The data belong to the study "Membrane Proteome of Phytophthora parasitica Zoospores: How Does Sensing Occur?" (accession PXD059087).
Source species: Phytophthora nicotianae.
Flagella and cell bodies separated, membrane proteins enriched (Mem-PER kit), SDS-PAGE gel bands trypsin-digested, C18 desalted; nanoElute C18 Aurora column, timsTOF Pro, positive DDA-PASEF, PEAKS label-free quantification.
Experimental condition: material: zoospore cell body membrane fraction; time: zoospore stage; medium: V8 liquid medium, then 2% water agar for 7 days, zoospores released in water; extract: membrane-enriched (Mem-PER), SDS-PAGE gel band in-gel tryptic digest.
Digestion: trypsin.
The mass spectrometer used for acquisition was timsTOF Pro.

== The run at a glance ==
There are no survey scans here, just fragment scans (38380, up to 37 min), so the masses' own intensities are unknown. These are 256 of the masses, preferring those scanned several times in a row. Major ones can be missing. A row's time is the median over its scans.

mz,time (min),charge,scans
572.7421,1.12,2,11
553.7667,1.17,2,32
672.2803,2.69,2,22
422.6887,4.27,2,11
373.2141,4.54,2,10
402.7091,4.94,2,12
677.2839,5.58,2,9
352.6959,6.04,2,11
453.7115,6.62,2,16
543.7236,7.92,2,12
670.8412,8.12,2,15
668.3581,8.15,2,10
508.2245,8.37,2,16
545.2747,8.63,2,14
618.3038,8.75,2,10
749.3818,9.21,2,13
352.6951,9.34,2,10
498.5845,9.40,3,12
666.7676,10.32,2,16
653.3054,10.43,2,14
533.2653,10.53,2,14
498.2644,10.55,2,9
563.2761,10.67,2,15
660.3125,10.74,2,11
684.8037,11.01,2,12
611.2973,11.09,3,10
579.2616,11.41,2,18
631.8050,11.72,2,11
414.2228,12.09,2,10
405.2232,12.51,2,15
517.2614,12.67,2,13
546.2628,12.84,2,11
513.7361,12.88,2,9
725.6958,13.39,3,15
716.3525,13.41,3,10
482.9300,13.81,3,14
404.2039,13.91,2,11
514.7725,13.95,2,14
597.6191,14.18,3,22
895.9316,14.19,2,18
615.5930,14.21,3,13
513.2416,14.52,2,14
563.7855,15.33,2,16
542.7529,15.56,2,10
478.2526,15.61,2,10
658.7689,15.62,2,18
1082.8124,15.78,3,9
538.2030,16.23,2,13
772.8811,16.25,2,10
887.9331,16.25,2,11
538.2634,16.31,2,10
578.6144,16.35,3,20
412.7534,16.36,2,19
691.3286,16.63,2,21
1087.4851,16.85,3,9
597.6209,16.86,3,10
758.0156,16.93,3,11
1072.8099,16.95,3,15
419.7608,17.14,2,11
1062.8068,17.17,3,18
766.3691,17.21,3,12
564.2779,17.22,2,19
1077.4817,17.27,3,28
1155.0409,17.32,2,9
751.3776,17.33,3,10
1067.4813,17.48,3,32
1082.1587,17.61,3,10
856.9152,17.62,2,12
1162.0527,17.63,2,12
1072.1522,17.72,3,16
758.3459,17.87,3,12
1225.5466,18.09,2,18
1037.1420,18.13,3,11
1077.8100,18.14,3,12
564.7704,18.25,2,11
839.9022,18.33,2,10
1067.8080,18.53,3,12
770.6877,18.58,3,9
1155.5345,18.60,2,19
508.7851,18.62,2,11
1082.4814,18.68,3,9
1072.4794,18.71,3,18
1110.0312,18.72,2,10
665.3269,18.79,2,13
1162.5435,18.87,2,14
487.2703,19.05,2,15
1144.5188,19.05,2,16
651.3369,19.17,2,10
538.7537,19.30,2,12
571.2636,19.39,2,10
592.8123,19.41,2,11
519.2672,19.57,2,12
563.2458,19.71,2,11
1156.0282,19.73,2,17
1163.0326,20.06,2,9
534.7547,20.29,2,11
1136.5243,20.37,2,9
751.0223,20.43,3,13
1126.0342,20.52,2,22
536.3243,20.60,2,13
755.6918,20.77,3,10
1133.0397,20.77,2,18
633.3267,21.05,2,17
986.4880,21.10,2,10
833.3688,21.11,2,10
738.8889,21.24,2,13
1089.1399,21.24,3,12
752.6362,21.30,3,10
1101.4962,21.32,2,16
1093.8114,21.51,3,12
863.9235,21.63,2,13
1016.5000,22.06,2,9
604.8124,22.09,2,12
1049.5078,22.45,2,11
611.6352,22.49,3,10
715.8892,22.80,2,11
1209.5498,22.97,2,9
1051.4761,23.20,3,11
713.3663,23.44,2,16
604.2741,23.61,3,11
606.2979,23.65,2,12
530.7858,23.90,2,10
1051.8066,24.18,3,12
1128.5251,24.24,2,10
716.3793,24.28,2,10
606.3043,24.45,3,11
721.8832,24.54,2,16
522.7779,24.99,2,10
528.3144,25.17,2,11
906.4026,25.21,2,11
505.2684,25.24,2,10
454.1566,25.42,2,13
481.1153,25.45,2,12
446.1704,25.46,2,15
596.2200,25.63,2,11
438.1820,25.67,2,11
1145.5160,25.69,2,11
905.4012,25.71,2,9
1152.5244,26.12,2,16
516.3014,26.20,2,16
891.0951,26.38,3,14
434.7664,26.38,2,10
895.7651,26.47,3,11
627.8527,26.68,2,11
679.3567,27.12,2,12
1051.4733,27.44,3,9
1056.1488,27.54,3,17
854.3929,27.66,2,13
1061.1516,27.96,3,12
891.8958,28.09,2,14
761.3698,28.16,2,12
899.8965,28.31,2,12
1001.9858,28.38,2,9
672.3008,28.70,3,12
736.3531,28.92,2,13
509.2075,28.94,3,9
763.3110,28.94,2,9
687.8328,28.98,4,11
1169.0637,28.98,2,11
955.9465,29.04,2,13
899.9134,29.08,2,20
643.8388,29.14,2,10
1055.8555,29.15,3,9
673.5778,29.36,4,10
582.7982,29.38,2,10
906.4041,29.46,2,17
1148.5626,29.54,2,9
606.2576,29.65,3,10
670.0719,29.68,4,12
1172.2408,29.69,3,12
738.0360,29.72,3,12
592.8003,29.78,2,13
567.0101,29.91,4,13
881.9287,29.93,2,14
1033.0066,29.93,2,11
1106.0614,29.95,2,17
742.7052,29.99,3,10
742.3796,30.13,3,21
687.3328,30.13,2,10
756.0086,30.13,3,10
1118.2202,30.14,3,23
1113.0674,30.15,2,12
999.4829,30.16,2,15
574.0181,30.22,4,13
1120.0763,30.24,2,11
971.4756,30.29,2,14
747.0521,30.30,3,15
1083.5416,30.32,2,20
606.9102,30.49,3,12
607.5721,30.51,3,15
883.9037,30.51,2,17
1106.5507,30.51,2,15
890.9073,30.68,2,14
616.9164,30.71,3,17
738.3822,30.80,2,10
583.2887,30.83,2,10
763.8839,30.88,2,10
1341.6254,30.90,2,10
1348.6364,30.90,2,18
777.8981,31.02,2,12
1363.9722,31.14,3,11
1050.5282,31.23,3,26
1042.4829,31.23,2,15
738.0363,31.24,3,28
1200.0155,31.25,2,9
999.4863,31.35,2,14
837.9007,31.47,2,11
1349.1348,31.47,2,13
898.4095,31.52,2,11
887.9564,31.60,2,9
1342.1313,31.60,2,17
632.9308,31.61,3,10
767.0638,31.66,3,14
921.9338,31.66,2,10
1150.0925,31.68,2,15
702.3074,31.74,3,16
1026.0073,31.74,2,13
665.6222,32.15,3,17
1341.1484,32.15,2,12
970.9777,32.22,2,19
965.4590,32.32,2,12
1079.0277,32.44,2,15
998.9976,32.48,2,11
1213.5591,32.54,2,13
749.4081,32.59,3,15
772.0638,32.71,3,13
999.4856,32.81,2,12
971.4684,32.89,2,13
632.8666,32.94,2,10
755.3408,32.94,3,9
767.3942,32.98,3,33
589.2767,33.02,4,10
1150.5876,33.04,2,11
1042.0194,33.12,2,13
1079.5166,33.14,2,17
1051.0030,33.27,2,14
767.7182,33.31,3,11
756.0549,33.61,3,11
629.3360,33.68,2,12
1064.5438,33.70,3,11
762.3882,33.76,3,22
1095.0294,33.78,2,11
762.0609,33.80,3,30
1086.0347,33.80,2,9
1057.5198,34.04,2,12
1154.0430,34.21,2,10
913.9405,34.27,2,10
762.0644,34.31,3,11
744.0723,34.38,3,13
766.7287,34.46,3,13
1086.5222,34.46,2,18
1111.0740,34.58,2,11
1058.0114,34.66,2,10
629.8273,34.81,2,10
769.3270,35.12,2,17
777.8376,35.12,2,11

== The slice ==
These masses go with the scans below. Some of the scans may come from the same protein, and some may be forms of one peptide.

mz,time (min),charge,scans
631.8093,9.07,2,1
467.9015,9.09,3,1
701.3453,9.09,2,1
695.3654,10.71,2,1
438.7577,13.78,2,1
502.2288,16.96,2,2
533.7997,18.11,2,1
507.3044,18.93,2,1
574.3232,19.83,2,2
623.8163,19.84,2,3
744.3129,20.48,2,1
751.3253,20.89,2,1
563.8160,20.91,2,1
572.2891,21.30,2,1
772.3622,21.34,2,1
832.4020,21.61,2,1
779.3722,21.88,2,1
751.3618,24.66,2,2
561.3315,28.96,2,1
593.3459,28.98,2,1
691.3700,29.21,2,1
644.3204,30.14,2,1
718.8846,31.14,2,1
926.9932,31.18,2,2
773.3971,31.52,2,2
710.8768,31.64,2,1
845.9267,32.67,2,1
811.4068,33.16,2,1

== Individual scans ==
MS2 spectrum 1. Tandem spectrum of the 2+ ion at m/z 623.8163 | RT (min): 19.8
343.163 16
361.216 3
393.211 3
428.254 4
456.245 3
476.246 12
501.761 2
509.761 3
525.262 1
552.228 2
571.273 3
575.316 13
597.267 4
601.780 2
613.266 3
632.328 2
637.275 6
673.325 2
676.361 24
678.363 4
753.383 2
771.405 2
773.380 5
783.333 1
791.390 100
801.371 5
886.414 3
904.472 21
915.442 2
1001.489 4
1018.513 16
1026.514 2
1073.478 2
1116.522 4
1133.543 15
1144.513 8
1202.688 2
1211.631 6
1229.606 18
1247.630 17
ID: LDNIDTVDVSR
How sure: 0.99
Ions assigned: 361.216 [y3], 476.246 [y4], 575.316 [y5], 676.361 [y6], 791.390 [y7], 904.472 [y8], 1018.513 [y9], 509.761 [y9(2+)], 1133.543 [y10], 343.163 [b3], 456.245 [b4], 571.273 [b5], 886.414 [b8], 773.380 [y7-H2O], 1001.489 [y9-NH3], 1116.522 [y10-NH3], 753.383 [b7-H2O]

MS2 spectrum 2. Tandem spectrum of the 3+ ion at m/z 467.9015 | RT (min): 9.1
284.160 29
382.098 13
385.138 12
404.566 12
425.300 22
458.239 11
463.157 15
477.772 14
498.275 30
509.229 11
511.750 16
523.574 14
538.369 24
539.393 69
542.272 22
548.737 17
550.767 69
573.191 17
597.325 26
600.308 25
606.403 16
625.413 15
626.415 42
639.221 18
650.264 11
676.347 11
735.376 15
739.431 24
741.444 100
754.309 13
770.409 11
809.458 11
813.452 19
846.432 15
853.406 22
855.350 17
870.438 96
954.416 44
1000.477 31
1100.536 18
ID: TTVTEGSEVHDVK
How sure: 0.90
Ions assigned: 498.275 [y4], 597.325 [y5], 870.438 [y8], 1100.536 [y10], 550.767 [y10(2+)], 600.308 [y11(2+)], 853.406 [y8-NH3], 284.160 [b3-H2O]

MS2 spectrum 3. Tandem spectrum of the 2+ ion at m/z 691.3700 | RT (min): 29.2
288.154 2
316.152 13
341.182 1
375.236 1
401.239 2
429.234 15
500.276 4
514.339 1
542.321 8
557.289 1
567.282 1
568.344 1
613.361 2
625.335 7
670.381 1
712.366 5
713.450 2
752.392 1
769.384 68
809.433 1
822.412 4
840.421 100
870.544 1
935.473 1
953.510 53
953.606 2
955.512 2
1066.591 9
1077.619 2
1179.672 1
ID: SDILIAGSSYSIR
How sure: 0.99
Ions assigned: 375.236 [y3], 625.335 [y5], 712.366 [y6], 769.384 [y7], 840.421 [y8], 953.510 [y9], 1066.591 [y10], 1179.672 [y11], 316.152 [b3], 429.234 [b4], 542.321 [b5], 613.361 [b6], 670.381 [b7], 822.412 [y8-H2O], 288.154 [a3], 401.239 [a4]

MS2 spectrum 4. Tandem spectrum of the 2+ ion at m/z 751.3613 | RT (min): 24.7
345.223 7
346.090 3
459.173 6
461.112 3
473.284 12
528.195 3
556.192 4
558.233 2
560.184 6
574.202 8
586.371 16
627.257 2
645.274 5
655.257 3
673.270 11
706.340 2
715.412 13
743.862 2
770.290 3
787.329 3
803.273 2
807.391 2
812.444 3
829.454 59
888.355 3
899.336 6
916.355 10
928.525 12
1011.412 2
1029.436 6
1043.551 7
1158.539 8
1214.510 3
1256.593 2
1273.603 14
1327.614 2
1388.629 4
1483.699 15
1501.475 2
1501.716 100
ID: LDDDDVNEIQGIR
How sure: 0.99
Ions assigned: 345.223 [y3], 473.284 [y4], 586.371 [y5], 715.412 [y6], 829.454 [y7], 928.525 [y8], 1043.551 [y9], 1273.603 [y11], 1388.629 [y12], 459.173 [b4], 574.202 [b5], 673.270 [b6], 916.355 [b8], 1029.436 [b9], 1214.510 [b11], 1327.614 [b12], 556.192 [b5-H2O], 655.257 [b6-H2O], 770.290 [b7-NH3], 899.336 [b8-NH3], 645.274 [a6], 888.355 [a8], 1501.716 [precursor], 346.090 [internal-DDD]

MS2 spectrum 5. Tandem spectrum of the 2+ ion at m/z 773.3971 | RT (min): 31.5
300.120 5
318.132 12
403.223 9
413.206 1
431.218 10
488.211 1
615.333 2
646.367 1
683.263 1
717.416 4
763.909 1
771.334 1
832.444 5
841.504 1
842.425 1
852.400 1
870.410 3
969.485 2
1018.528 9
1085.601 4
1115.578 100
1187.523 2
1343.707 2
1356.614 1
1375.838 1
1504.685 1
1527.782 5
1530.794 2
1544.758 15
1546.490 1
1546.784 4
ID: TTDIPWDATEAVVK
How sure: 0.99
Ions assigned: 717.416 [y7], 832.444 [y8], 1018.528 [y9], 1115.578 [y10], 1343.707 [y12], 318.132 [b3], 431.218 [b4], 300.120 [b3-H2O], 413.206 [b4-H2O], 403.223 [a4]

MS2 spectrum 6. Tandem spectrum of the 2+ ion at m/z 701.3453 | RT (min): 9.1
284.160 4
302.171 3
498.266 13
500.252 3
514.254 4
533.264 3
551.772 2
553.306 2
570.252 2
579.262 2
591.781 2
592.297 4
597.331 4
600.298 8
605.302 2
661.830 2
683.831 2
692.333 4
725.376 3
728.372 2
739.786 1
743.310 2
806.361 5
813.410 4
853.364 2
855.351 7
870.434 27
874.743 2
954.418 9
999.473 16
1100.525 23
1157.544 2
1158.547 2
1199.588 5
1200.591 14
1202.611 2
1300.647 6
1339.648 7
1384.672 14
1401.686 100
The same neutral mass as scan 2, at another charge and at about the same time. The peaks in common include scan 2's y4, y5, y8, y10 and y11(2+).
ID: TTVTEGSEVHDVK
How sure: 0.99
Ions assigned: 498.266 [y4], 597.331 [y5], 813.410 [y7], 870.434 [y8], 999.473 [y9], 1100.525 [y10], 1199.588 [y11], 600.298 [y11(2+)], 1300.647 [y12], 302.171 [b3], 591.781 [y11-NH3(2+)], 284.160 [b3-H2O], 514.254 [b5-H2O], 1401.686 [precursor]

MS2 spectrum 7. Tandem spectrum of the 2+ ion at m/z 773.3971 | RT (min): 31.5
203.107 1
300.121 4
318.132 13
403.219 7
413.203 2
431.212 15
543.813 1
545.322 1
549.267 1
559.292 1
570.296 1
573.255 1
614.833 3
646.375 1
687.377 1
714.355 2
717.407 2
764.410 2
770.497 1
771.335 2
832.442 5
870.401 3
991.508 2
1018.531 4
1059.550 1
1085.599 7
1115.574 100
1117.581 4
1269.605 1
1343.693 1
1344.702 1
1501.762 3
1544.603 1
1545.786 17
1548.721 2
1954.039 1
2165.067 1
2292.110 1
Same precursor as scan 5 and at about the same time. Shared peaks include scan 5's b3, b4, y7, y8, y9, y10 and y12.
ID: TTDIPWDATEAVVK
How sure: 0.99
Ions assigned: 545.322 [y5], 646.375 [y6], 717.407 [y7], 832.442 [y8], 1018.531 [y9], 1115.574 [y10], 614.833 [y11(2+)], 1343.693 [y12], 318.132 [b3], 431.212 [b4], 714.355 [b6], 300.121 [b3-H2O], 413.203 [b4-H2O], 403.219 [a4], 1545.786 [precursor], 1344.702 [y12 isotope]

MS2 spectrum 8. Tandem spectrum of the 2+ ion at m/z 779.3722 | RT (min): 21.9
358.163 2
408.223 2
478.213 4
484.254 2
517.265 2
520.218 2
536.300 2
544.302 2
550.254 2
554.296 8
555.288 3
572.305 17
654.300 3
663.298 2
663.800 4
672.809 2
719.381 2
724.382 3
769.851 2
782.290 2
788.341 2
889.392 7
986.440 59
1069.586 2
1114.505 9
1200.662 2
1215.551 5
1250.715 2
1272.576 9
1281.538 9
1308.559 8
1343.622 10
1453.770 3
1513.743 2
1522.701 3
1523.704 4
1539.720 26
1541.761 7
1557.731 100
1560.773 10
ID: TLAGTQPTFYC(cam)E(me)R
How sure: 0.80
Close rivals: TLAGTQPTFYC(cam)ER(me) 0.10
These differ only in where the modification sits.
Ions assigned for the leading candidate: 478.213 [y3], 788.341 [y5], 889.392 [y6], 986.440 [y7], 1114.505 [y8], 1215.551 [y9], 1272.576 [y10], 1343.622 [y11], 572.305 [b6], 663.298 [y11-H2O(2+)], 663.800 [y11-NH3(2+)], 554.296 [b6-H2O], 555.288 [b6-NH3]

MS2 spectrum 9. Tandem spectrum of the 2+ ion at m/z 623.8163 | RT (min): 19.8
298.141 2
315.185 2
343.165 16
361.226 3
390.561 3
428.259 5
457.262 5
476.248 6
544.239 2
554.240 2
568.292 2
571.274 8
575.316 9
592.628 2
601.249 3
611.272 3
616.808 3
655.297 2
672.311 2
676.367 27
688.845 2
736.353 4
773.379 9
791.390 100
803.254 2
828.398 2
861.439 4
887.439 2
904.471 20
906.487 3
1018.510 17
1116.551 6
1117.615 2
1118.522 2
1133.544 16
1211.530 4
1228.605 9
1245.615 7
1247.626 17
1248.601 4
The same precursor as scan 1 and at about the same time. Shared peaks include that scan's y3, y4, y5, y6, y7, y8, y9 and y10.
ID: LDNIDTVDVSR
How sure: 0.99
Ions assigned: 361.226 [y3], 476.248 [y4], 575.316 [y5], 676.367 [y6], 791.390 [y7], 904.471 [y8], 1018.510 [y9], 1133.544 [y10], 343.165 [b3], 571.274 [b5], 672.311 [b6], 773.379 [y7-H2O], 887.439 [y8-NH3], 554.240 [b5-NH3], 655.297 [b6-NH3]

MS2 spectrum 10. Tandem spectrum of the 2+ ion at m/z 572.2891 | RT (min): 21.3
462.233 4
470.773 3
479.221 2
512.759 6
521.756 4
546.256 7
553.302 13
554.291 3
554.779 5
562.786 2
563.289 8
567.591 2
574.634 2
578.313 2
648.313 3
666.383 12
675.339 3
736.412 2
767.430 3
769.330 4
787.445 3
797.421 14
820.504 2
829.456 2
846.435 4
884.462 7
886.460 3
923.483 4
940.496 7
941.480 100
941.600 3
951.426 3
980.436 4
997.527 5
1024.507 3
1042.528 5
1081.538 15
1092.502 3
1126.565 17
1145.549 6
ID: TTGSMLTGTFK
How sure: 0.99
Ions assigned: 553.302 [y5], 666.383 [y6], 797.421 [y7], 884.462 [y8], 941.480 [y9], 1042.528 [y10], 923.483 [y9-H2O], 462.233 [y9-H2O(2+)], 1024.507 [y10-H2O], 512.759 [y10-H2O(2+)], 563.289 [precursor-H2O(2+)]

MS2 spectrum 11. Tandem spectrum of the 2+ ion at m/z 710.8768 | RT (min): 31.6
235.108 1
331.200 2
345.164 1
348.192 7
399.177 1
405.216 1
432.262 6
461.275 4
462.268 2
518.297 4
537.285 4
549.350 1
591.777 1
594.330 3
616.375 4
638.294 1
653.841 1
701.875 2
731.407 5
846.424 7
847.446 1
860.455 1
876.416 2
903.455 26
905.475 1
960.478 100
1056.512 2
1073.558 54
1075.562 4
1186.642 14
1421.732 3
ID: SFIIGGDDAITGVR
How sure: 0.99
Ions assigned: 432.262 [y4], 616.375 [y6], 731.407 [y7], 846.424 [y8], 903.455 [y9], 960.478 [y10], 1073.558 [y11], 537.285 [y11(2+)], 1186.642 [y12], 235.108 [b2], 348.192 [b3], 461.275 [b4], 518.297 [b5], 876.416 [b9], 701.875 [precursor-H2O(2+)]

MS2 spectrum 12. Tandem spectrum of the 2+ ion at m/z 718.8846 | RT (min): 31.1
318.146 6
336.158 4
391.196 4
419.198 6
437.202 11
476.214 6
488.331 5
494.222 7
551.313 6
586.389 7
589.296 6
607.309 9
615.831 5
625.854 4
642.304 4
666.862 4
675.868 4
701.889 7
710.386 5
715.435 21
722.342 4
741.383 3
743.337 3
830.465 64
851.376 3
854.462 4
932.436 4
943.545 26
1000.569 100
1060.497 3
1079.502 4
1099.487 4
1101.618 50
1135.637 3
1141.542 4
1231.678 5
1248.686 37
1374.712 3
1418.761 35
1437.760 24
ID: STFTGLDEVQVIK
How sure: 0.99
Ions assigned: 586.389 [y5], 715.435 [y6], 830.465 [y7], 943.545 [y8], 1000.569 [y9], 1101.618 [y10], 551.313 [y10(2+)], 1248.686 [y11], 336.158 [b3], 437.202 [b4], 494.222 [b5], 607.309 [b6], 722.342 [b7], 851.376 [b8], 615.831 [y11-H2O(2+)], 666.862 [y12-NH3(2+)], 318.146 [b3-H2O], 419.198 [b4-H2O], 476.214 [b5-H2O], 589.296 [b6-H2O], 932.436 [b9-H2O], 1060.497 [b10-H2O]

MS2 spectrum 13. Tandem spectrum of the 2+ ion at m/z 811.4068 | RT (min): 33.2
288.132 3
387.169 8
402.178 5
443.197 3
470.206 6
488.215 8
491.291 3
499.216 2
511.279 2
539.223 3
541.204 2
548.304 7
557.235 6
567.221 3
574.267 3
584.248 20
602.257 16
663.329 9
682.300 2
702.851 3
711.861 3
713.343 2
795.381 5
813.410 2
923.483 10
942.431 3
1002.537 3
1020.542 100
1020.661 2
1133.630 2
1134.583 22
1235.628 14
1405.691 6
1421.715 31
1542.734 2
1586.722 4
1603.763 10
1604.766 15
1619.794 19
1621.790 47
ID: AEWTNPLFDGGSSLK
How sure: 0.90
Ions assigned: 491.291 [y5], 548.304 [y6], 663.329 [y7], 923.483 [y9], 1020.542 [y10], 1134.583 [y11], 1235.628 [y12], 1421.715 [y13], 387.169 [b3], 488.215 [b4], 602.257 [b5], 1002.537 [y10-H2O], 702.851 [y13-NH3(2+)], 470.206 [b4-H2O], 584.248 [b5-H2O], 795.381 [b7-NH3], 942.431 [b8-NH3], 574.267 [a5], 1621.790 [precursor], 402.178 [internal-WTN]

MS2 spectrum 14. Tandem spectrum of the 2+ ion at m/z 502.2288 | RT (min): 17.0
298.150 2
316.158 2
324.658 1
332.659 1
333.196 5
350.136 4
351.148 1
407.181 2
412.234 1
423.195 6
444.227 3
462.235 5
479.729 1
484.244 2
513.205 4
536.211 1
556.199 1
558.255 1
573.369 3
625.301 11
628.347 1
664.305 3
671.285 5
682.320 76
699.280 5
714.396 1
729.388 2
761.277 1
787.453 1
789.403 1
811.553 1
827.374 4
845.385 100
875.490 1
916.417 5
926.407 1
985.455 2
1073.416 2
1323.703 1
ID: SAYGYEWK
How sure: 0.99
Ions assigned: 333.196 [y2], 462.235 [y3], 625.301 [y4], 682.320 [y5], 845.385 [y6], 423.195 [y6(2+)], 916.417 [y7], 444.227 [y3-H2O], 664.305 [y5-H2O], 332.659 [y5-H2O(2+)], 827.374 [y6-H2O], 350.136 [internal-GYE], 536.211 [internal-GYEW]

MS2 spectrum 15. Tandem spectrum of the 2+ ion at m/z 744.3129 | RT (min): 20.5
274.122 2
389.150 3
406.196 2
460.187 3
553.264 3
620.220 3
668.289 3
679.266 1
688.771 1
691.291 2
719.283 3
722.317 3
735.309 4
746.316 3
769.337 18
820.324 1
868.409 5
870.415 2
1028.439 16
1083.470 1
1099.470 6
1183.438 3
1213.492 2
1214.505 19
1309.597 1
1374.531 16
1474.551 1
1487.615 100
ID: LC(cam)DAC(cam)VTDFDGSK
How sure: 0.99
Ions assigned: 406.196 [y4], 553.264 [y5], 668.289 [y6], 769.337 [y7], 868.409 [y8], 1028.439 [y9], 1099.470 [y10], 1214.505 [y11], 1374.531 [y12], 274.122 [b2], 389.150 [b3], 460.187 [b4], 620.220 [b5], 719.283 [b6], 820.324 [b7], 679.266 [y12-NH3(2+)], 691.291 [a6], 735.309 [precursor-H2O(2+)], 1487.615 [precursor]

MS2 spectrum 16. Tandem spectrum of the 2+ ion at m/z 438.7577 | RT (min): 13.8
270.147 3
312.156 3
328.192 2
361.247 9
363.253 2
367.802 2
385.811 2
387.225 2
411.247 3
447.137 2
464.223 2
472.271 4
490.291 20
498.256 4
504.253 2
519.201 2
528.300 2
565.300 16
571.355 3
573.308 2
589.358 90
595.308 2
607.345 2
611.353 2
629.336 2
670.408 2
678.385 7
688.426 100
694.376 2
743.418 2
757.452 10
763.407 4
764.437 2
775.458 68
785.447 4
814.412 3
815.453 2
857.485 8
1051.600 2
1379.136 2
ID: TSVVETLK
How sure: 0.98
Ions assigned: 361.247 [y3], 490.291 [y4], 589.358 [y5], 688.426 [y6], 775.458 [y7], 387.225 [b4], 757.452 [y7-H2O], 270.147 [b3-H2O], 498.256 [b5-H2O]

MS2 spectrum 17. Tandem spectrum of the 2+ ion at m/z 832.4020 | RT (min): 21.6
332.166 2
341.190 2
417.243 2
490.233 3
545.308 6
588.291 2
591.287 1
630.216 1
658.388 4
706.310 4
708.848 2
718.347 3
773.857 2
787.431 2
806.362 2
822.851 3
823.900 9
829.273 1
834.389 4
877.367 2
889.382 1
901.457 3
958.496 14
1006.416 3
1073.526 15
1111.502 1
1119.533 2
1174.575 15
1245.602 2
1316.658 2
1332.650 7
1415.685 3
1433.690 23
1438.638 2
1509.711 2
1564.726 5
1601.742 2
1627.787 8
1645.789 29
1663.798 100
ID: VMTSATDGNEIQELR
How sure: 0.99
Ions assigned: 417.243 [y3], 545.308 [y4], 658.388 [y5], 787.431 [y6], 958.496 [y8], 1073.526 [y9], 1174.575 [y10], 1245.602 [y11], 1332.650 [y12], 1433.690 [y13], 1564.726 [y14], 332.166 [b3], 490.233 [b5], 591.287 [b6], 706.310 [b7], 877.367 [b9], 1006.416 [b10], 1415.685 [y13-H2O], 773.857 [y14-H2O(2+)], 823.900 [precursor-NH3(2+)], 1663.798 [precursor]

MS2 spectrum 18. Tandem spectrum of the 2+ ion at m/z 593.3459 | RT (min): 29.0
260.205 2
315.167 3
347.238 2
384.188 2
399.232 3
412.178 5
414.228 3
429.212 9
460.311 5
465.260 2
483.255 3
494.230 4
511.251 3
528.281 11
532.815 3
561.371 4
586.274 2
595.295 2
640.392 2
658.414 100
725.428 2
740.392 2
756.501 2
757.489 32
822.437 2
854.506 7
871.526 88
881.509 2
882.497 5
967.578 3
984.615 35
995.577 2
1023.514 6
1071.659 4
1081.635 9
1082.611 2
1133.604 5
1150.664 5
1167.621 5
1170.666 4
ID: NSLNVPTISIK
How sure: 0.99
Ions assigned: 347.238 [y3], 460.311 [y4], 561.371 [y5], 658.414 [y6], 757.489 [y7], 871.526 [y8], 984.615 [y9], 1071.659 [y10], 315.167 [b3], 429.212 [b4], 528.281 [b5], 640.392 [y6-H2O], 854.506 [y8-NH3], 967.578 [y9-NH3], 412.178 [b4-NH3], 511.251 [b5-NH3], 822.437 [b8-NH3]

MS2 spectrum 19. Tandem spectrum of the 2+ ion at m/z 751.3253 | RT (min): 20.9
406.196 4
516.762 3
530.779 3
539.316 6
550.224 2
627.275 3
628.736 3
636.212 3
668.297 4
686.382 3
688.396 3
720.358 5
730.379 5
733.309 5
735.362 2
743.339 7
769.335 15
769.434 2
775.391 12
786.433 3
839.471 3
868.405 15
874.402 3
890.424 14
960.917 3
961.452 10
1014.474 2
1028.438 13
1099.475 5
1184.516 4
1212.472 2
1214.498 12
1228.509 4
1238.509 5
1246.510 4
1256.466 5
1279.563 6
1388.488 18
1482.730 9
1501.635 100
Against scan 15, the neutral mass is about 14.02 Da heavier. Recurring here: scan 15's y4, y6, y7, y8, y9, y10 and y11. Moved by the same mass: scan 15's b6 to 733.309.
ID: LC(pam)DAC(cam)VTDFDGSK
How sure: 0.75
Ions assigned: 406.196 [y4], 668.297 [y6], 769.335 [y7], 868.405 [y8], 1028.438 [y9], 1099.475 [y10], 1214.498 [y11], 733.309 [b6], 1501.635 [precursor]

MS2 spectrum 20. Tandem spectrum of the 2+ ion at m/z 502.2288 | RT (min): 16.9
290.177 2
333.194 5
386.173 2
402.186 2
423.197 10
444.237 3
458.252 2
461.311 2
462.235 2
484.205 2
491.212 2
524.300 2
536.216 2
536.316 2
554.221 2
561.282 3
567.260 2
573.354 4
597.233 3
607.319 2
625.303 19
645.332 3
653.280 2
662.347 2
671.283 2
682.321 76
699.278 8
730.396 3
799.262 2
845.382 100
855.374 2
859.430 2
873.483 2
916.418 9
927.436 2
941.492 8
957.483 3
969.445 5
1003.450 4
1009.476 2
Same precursor as scan 14 and at about the same time. Shared peaks include scan 14's y2, y3, y4, y5, y6, y6(2+) and y7.
ID: SAYGYEWK
How sure: 0.99
Ions assigned: 333.194 [y2], 462.235 [y3], 625.303 [y4], 682.321 [y5], 845.382 [y6], 423.197 [y6(2+)], 916.418 [y7], 1003.450 [precursor], 536.216 [internal-GYEW]

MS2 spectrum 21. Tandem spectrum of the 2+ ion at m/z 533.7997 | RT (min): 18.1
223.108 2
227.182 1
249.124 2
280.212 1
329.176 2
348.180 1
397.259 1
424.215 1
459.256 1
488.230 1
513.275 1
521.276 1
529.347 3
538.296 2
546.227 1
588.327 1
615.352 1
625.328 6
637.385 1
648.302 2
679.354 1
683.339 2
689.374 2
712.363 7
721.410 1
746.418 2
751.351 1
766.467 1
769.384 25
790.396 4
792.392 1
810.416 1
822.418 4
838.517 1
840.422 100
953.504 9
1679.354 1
Against scan 3, the neutral mass is about 315.14 Da lighter. The peaks in common include scan 3's y5, y6, y7, y8 and y9.
ID: LIAGSSYSIR
How sure: 0.99
Ions assigned: 538.296 [y4], 625.328 [y5], 712.363 [y6], 769.384 [y7], 840.422 [y8], 953.504 [y9], 521.276 [y4-NH3], 822.418 [y8-H2O]

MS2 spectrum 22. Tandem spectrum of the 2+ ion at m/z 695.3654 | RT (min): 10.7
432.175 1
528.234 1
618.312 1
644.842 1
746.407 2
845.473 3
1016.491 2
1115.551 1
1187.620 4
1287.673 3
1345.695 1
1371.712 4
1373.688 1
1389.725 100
ID: TTNDIVKDEVQK
How sure: 0.90
Ions assigned: 618.312 [y5], 746.407 [y6], 845.473 [y7], 1187.620 [y10], 644.842 [y11(2+)], 432.175 [b4], 1016.491 [b9], 1115.551 [b10], 528.234 [b5-NH3], 1389.725 [precursor]

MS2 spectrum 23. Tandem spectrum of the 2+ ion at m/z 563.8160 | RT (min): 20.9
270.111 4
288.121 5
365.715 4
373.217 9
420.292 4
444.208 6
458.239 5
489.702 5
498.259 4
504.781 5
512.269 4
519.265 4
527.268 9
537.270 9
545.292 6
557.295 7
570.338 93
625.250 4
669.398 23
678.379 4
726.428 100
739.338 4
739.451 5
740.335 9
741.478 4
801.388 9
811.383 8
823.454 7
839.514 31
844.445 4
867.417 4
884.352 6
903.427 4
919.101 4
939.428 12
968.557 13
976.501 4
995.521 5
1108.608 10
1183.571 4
ID: SAEIGVPGQLR
How sure: 0.99
Ions assigned: 570.338 [y5], 726.428 [y7], 839.514 [y8], 968.557 [y9], 288.121 [b3], 557.295 [b6], 270.111 [b3-H2O]

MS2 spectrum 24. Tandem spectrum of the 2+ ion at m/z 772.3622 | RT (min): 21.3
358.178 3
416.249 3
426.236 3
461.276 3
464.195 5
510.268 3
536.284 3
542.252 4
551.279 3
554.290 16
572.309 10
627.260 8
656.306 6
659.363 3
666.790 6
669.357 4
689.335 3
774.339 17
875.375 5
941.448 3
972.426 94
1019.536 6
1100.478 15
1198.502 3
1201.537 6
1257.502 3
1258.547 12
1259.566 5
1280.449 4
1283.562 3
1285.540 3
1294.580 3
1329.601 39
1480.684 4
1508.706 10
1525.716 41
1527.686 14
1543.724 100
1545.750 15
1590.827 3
ID: TLAGTQPTFYC(cam)ER
How sure: 0.99
Ions assigned: 464.195 [y3], 627.260 [y4], 774.339 [y5], 875.375 [y6], 972.426 [y7], 1100.478 [y8], 1201.537 [y9], 1258.547 [y10], 1329.601 [y11], 572.309 [b6], 669.357 [b7], 656.306 [y11-H2O(2+)], 426.236 [b5-H2O], 554.290 [b6-H2O], 1543.724 [precursor]

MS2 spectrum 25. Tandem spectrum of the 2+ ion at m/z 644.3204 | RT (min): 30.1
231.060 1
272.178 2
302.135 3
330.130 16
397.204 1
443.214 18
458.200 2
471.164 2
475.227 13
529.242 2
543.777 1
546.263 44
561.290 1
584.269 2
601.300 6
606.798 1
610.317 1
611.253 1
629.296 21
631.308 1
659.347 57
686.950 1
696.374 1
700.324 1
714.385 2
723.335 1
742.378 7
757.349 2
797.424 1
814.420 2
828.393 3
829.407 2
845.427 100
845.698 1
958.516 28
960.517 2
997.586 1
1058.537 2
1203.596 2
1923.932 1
ID: DDVIWIAGNER
How sure: 0.99
Ions assigned: 475.227 [y4], 546.263 [y5], 659.347 [y6], 845.427 [y7], 958.516 [y8], 231.060 [b2], 330.130 [b3], 443.214 [b4], 629.296 [b5], 742.378 [b6], 458.200 [y4-NH3], 529.242 [y5-NH3], 828.393 [y7-NH3], 302.135 [a3], 601.300 [a5], 714.385 [a6]

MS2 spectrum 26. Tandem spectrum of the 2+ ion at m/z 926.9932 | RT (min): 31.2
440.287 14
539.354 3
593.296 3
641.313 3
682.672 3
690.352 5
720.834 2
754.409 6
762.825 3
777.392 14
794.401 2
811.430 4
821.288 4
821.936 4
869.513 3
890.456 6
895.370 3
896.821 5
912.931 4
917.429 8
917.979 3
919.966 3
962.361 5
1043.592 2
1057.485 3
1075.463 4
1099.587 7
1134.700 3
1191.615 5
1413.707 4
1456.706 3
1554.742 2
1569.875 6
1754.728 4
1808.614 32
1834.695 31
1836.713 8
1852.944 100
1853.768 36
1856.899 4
ID: VLALNDQGDGPYAVPVPK
How sure: 0.90
Ions assigned: 440.287 [y4], 539.354 [y5], 1099.587 [y11], 1456.706 [y14], 754.409 [b7], 811.430 [b8], 1413.707 [b14], 794.401 [b8-NH3]

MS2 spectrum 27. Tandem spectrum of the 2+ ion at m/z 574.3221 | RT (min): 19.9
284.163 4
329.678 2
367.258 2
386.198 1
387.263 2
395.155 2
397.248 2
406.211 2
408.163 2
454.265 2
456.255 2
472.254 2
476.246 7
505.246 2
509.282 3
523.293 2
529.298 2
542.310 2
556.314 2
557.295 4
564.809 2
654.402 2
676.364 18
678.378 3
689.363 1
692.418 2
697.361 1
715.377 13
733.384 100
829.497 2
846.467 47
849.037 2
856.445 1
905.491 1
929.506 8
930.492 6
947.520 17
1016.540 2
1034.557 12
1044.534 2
ID: LSTIGTVDVSR
How sure: 0.99
Ions assigned: 476.246 [y4], 676.364 [y6], 733.384 [y7], 846.467 [y8], 947.520 [y9], 1034.557 [y10], 329.678 [y6-H2O(2+)], 715.377 [y7-H2O], 929.506 [y9-H2O], 930.492 [y9-NH3], 1016.540 [y10-H2O], 284.163 [b3-H2O], 397.248 [b4-H2O], 454.265 [b5-H2O]

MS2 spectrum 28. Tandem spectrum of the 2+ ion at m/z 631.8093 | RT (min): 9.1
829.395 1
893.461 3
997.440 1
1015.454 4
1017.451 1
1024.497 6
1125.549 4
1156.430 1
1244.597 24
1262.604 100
ID: HTMSTSAIADTK
How sure: 0.90
Ions assigned: 893.461 [y9], 1024.497 [y10], 1125.549 [y11], 829.395 [b8], 1015.454 [b10], 997.440 [b10-H2O], 1262.604 [precursor]

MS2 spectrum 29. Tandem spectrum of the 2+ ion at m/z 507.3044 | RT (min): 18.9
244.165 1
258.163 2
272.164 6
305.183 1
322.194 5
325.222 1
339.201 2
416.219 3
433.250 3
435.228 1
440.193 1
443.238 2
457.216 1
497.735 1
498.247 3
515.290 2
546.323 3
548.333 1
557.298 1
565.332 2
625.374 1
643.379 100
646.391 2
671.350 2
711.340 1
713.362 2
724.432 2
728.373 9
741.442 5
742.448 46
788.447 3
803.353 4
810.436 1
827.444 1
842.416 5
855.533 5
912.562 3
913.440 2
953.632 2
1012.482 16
ID: TGIVPIQTGK
How sure: 0.99
Ions assigned: 305.183 [y3], 546.323 [y5], 643.379 [y6], 322.194 [y6(2+)], 742.448 [y7], 855.533 [y8], 912.562 [y9], 272.164 [b3], 416.219 [y4-NH3], 625.374 [y6-H2O], 724.432 [y7-H2O], 244.165 [a3], 339.201 [internal-PIQ]

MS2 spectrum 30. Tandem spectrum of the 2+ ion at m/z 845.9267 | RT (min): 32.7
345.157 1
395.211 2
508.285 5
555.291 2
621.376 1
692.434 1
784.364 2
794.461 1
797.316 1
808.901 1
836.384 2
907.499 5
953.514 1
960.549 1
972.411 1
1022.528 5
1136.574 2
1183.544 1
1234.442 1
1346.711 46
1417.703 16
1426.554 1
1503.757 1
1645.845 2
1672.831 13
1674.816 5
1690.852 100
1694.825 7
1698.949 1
ID: WSAPLNDGGTAILGYR
How sure: 0.90
Ions assigned: 395.211 [y3], 508.285 [y4], 621.376 [y5], 907.499 [y9], 1022.528 [y10], 1136.574 [y11], 1346.711 [y13], 345.157 [b3], 555.291 [b5], 784.364 [b7], 1690.852 [precursor]

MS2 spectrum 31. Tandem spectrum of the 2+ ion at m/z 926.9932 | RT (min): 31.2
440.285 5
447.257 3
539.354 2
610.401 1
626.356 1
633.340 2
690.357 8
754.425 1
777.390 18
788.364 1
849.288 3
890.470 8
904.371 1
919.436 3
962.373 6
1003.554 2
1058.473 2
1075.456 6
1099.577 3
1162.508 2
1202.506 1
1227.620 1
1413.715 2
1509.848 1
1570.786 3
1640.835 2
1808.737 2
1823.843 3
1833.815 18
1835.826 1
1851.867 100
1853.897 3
The same precursor as scan 26 and at about the same time. Recurring here: that scan's b14, y4, y5 and y11.
ID: VLALNDQGDGPYAVPVPK
How sure: 0.90
Ions assigned: 440.285 [y4], 539.354 [y5], 610.401 [y6], 1099.577 [y11], 1227.620 [y12], 1640.835 [y16], 626.356 [b6], 1413.715 [b14]

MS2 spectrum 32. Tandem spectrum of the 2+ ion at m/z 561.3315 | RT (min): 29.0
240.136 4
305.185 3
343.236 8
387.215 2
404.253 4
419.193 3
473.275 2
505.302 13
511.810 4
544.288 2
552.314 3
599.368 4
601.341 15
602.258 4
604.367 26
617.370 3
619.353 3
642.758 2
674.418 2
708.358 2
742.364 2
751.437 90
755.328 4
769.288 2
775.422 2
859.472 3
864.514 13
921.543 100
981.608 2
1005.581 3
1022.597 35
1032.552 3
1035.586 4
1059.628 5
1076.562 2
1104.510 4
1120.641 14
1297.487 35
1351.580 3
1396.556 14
ID: VTGLFVTVTGK
How sure: 0.99
Ions assigned: 305.185 [y3], 404.253 [y4], 505.302 [y5], 604.367 [y6], 751.437 [y7], 864.514 [y8], 921.543 [y9], 1022.597 [y10], 511.810 [y10(2+)], 617.370 [b6], 1005.581 [y10-NH3], 240.136 [b3-H2O], 599.368 [b6-H2O]

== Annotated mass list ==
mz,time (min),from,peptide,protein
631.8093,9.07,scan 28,HTMSTSAIADTK,Twitchin (A0A0W8D3X8)
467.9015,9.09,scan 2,TTVTEGSEVHDVK,Twitchin (A0A0W8D3X8)
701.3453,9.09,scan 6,TTVTEGSEVHDVK,Twitchin (A0A0W8D3X8)
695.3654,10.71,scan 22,TTNDIVKDEVQK,Twitchin (A0A0W8D3X8)
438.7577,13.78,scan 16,TSVVETLK,Twitchin (A0A0W8D3X8)
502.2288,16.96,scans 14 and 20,SAYGYEWK,Twitchin (A0A0W8D3X8)
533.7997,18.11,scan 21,LIAGSSYSIR,Twitchin (A0A0W8D3X8)
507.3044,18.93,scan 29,TGIVPIQTGK,Twitchin (A0A0W8D3X8)
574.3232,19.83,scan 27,LSTIGTVDVSR,Twitchin (A0A0W8D3X8)
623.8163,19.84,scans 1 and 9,LDNIDTVDVSR,Twitchin (A0A0W8D3X8)
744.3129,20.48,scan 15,LC(cam)DAC(cam)VTDFDGSK,Twitchin (A0A0W8D3X8)
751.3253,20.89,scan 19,LC(pam)DAC(cam)VTDFDGSK (uncertain),"Twitchin (A0A0W8D3X8), if the peptide is right"
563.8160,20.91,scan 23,SAEIGVPGQLR,Twitchin (A0A0W8D3X8)
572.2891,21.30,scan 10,TTGSMLTGTFK,Twitchin (A0A0W8D3X8)
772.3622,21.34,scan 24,TLAGTQPTFYC(cam)ER,Twitchin (A0A0W8D3X8)
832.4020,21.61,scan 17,VMTSATDGNEIQELR,Twitchin (A0A0W8D3X8)
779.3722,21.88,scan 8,TLAGTQPTFYC(cam)E(me)R (site uncertain),Twitchin (A0A0W8D3X8)
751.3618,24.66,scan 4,LDDDDVNEIQGIR,Twitchin (A0A0W8D3X8)
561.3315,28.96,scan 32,VTGLFVTVTGK,Twitchin (A0A0W8D3X8)
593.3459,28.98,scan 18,NSLNVPTISIK,Twitchin (A0A0W8D3X8)
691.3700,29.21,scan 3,SDILIAGSSYSIR,Twitchin (A0A0W8D3X8)
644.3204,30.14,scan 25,DDVIWIAGNER,Twitchin (A0A0W8D3X8)
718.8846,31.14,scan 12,STFTGLDEVQVIK,Twitchin (A0A0W8D3X8)
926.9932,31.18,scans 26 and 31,VLALNDQGDGPYAVPVPK,Twitchin (A0A0W8D3X8)
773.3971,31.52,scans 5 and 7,TTDIPWDATEAVVK,Twitchin (A0A0W8D3X8)
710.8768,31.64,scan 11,SFIIGGDDAITGVR,Twitchin (A0A0W8D3X8)
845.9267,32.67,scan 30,WSAPLNDGGTAILGYR,Twitchin (A0A0W8D3X8)
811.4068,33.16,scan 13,AEWTNPLFDGGSSLK,Twitchin (A0A0W8D3X8)

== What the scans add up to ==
- Scans 1, 2, 3, 4, 5, 6, 7, 8, 9, 10, 11, 12, 13, 14, 15, 16, 17, 18, 20, 21, 22, 23, 24, 25, 26, 27, 28, 29, 30, 31 and 32: 25 peptides of Twitchin (AM587_10015214, A0A0W8D3X8). These scans cover residues 2149-2159, 2165-2175, 2180-2191, 2195-2205, 2233-2240, 2370-2382, 2389-2399, 2460-2475, 2524-2541, 2616-2642, 2687-2701, 2760-2825, 2904-2914, 3012-3024, 3158-3167, 3177-3187, 3211-3224, 3359-3369 and 3414-3421 of its 7384 residues. Scan 19 may belong here too.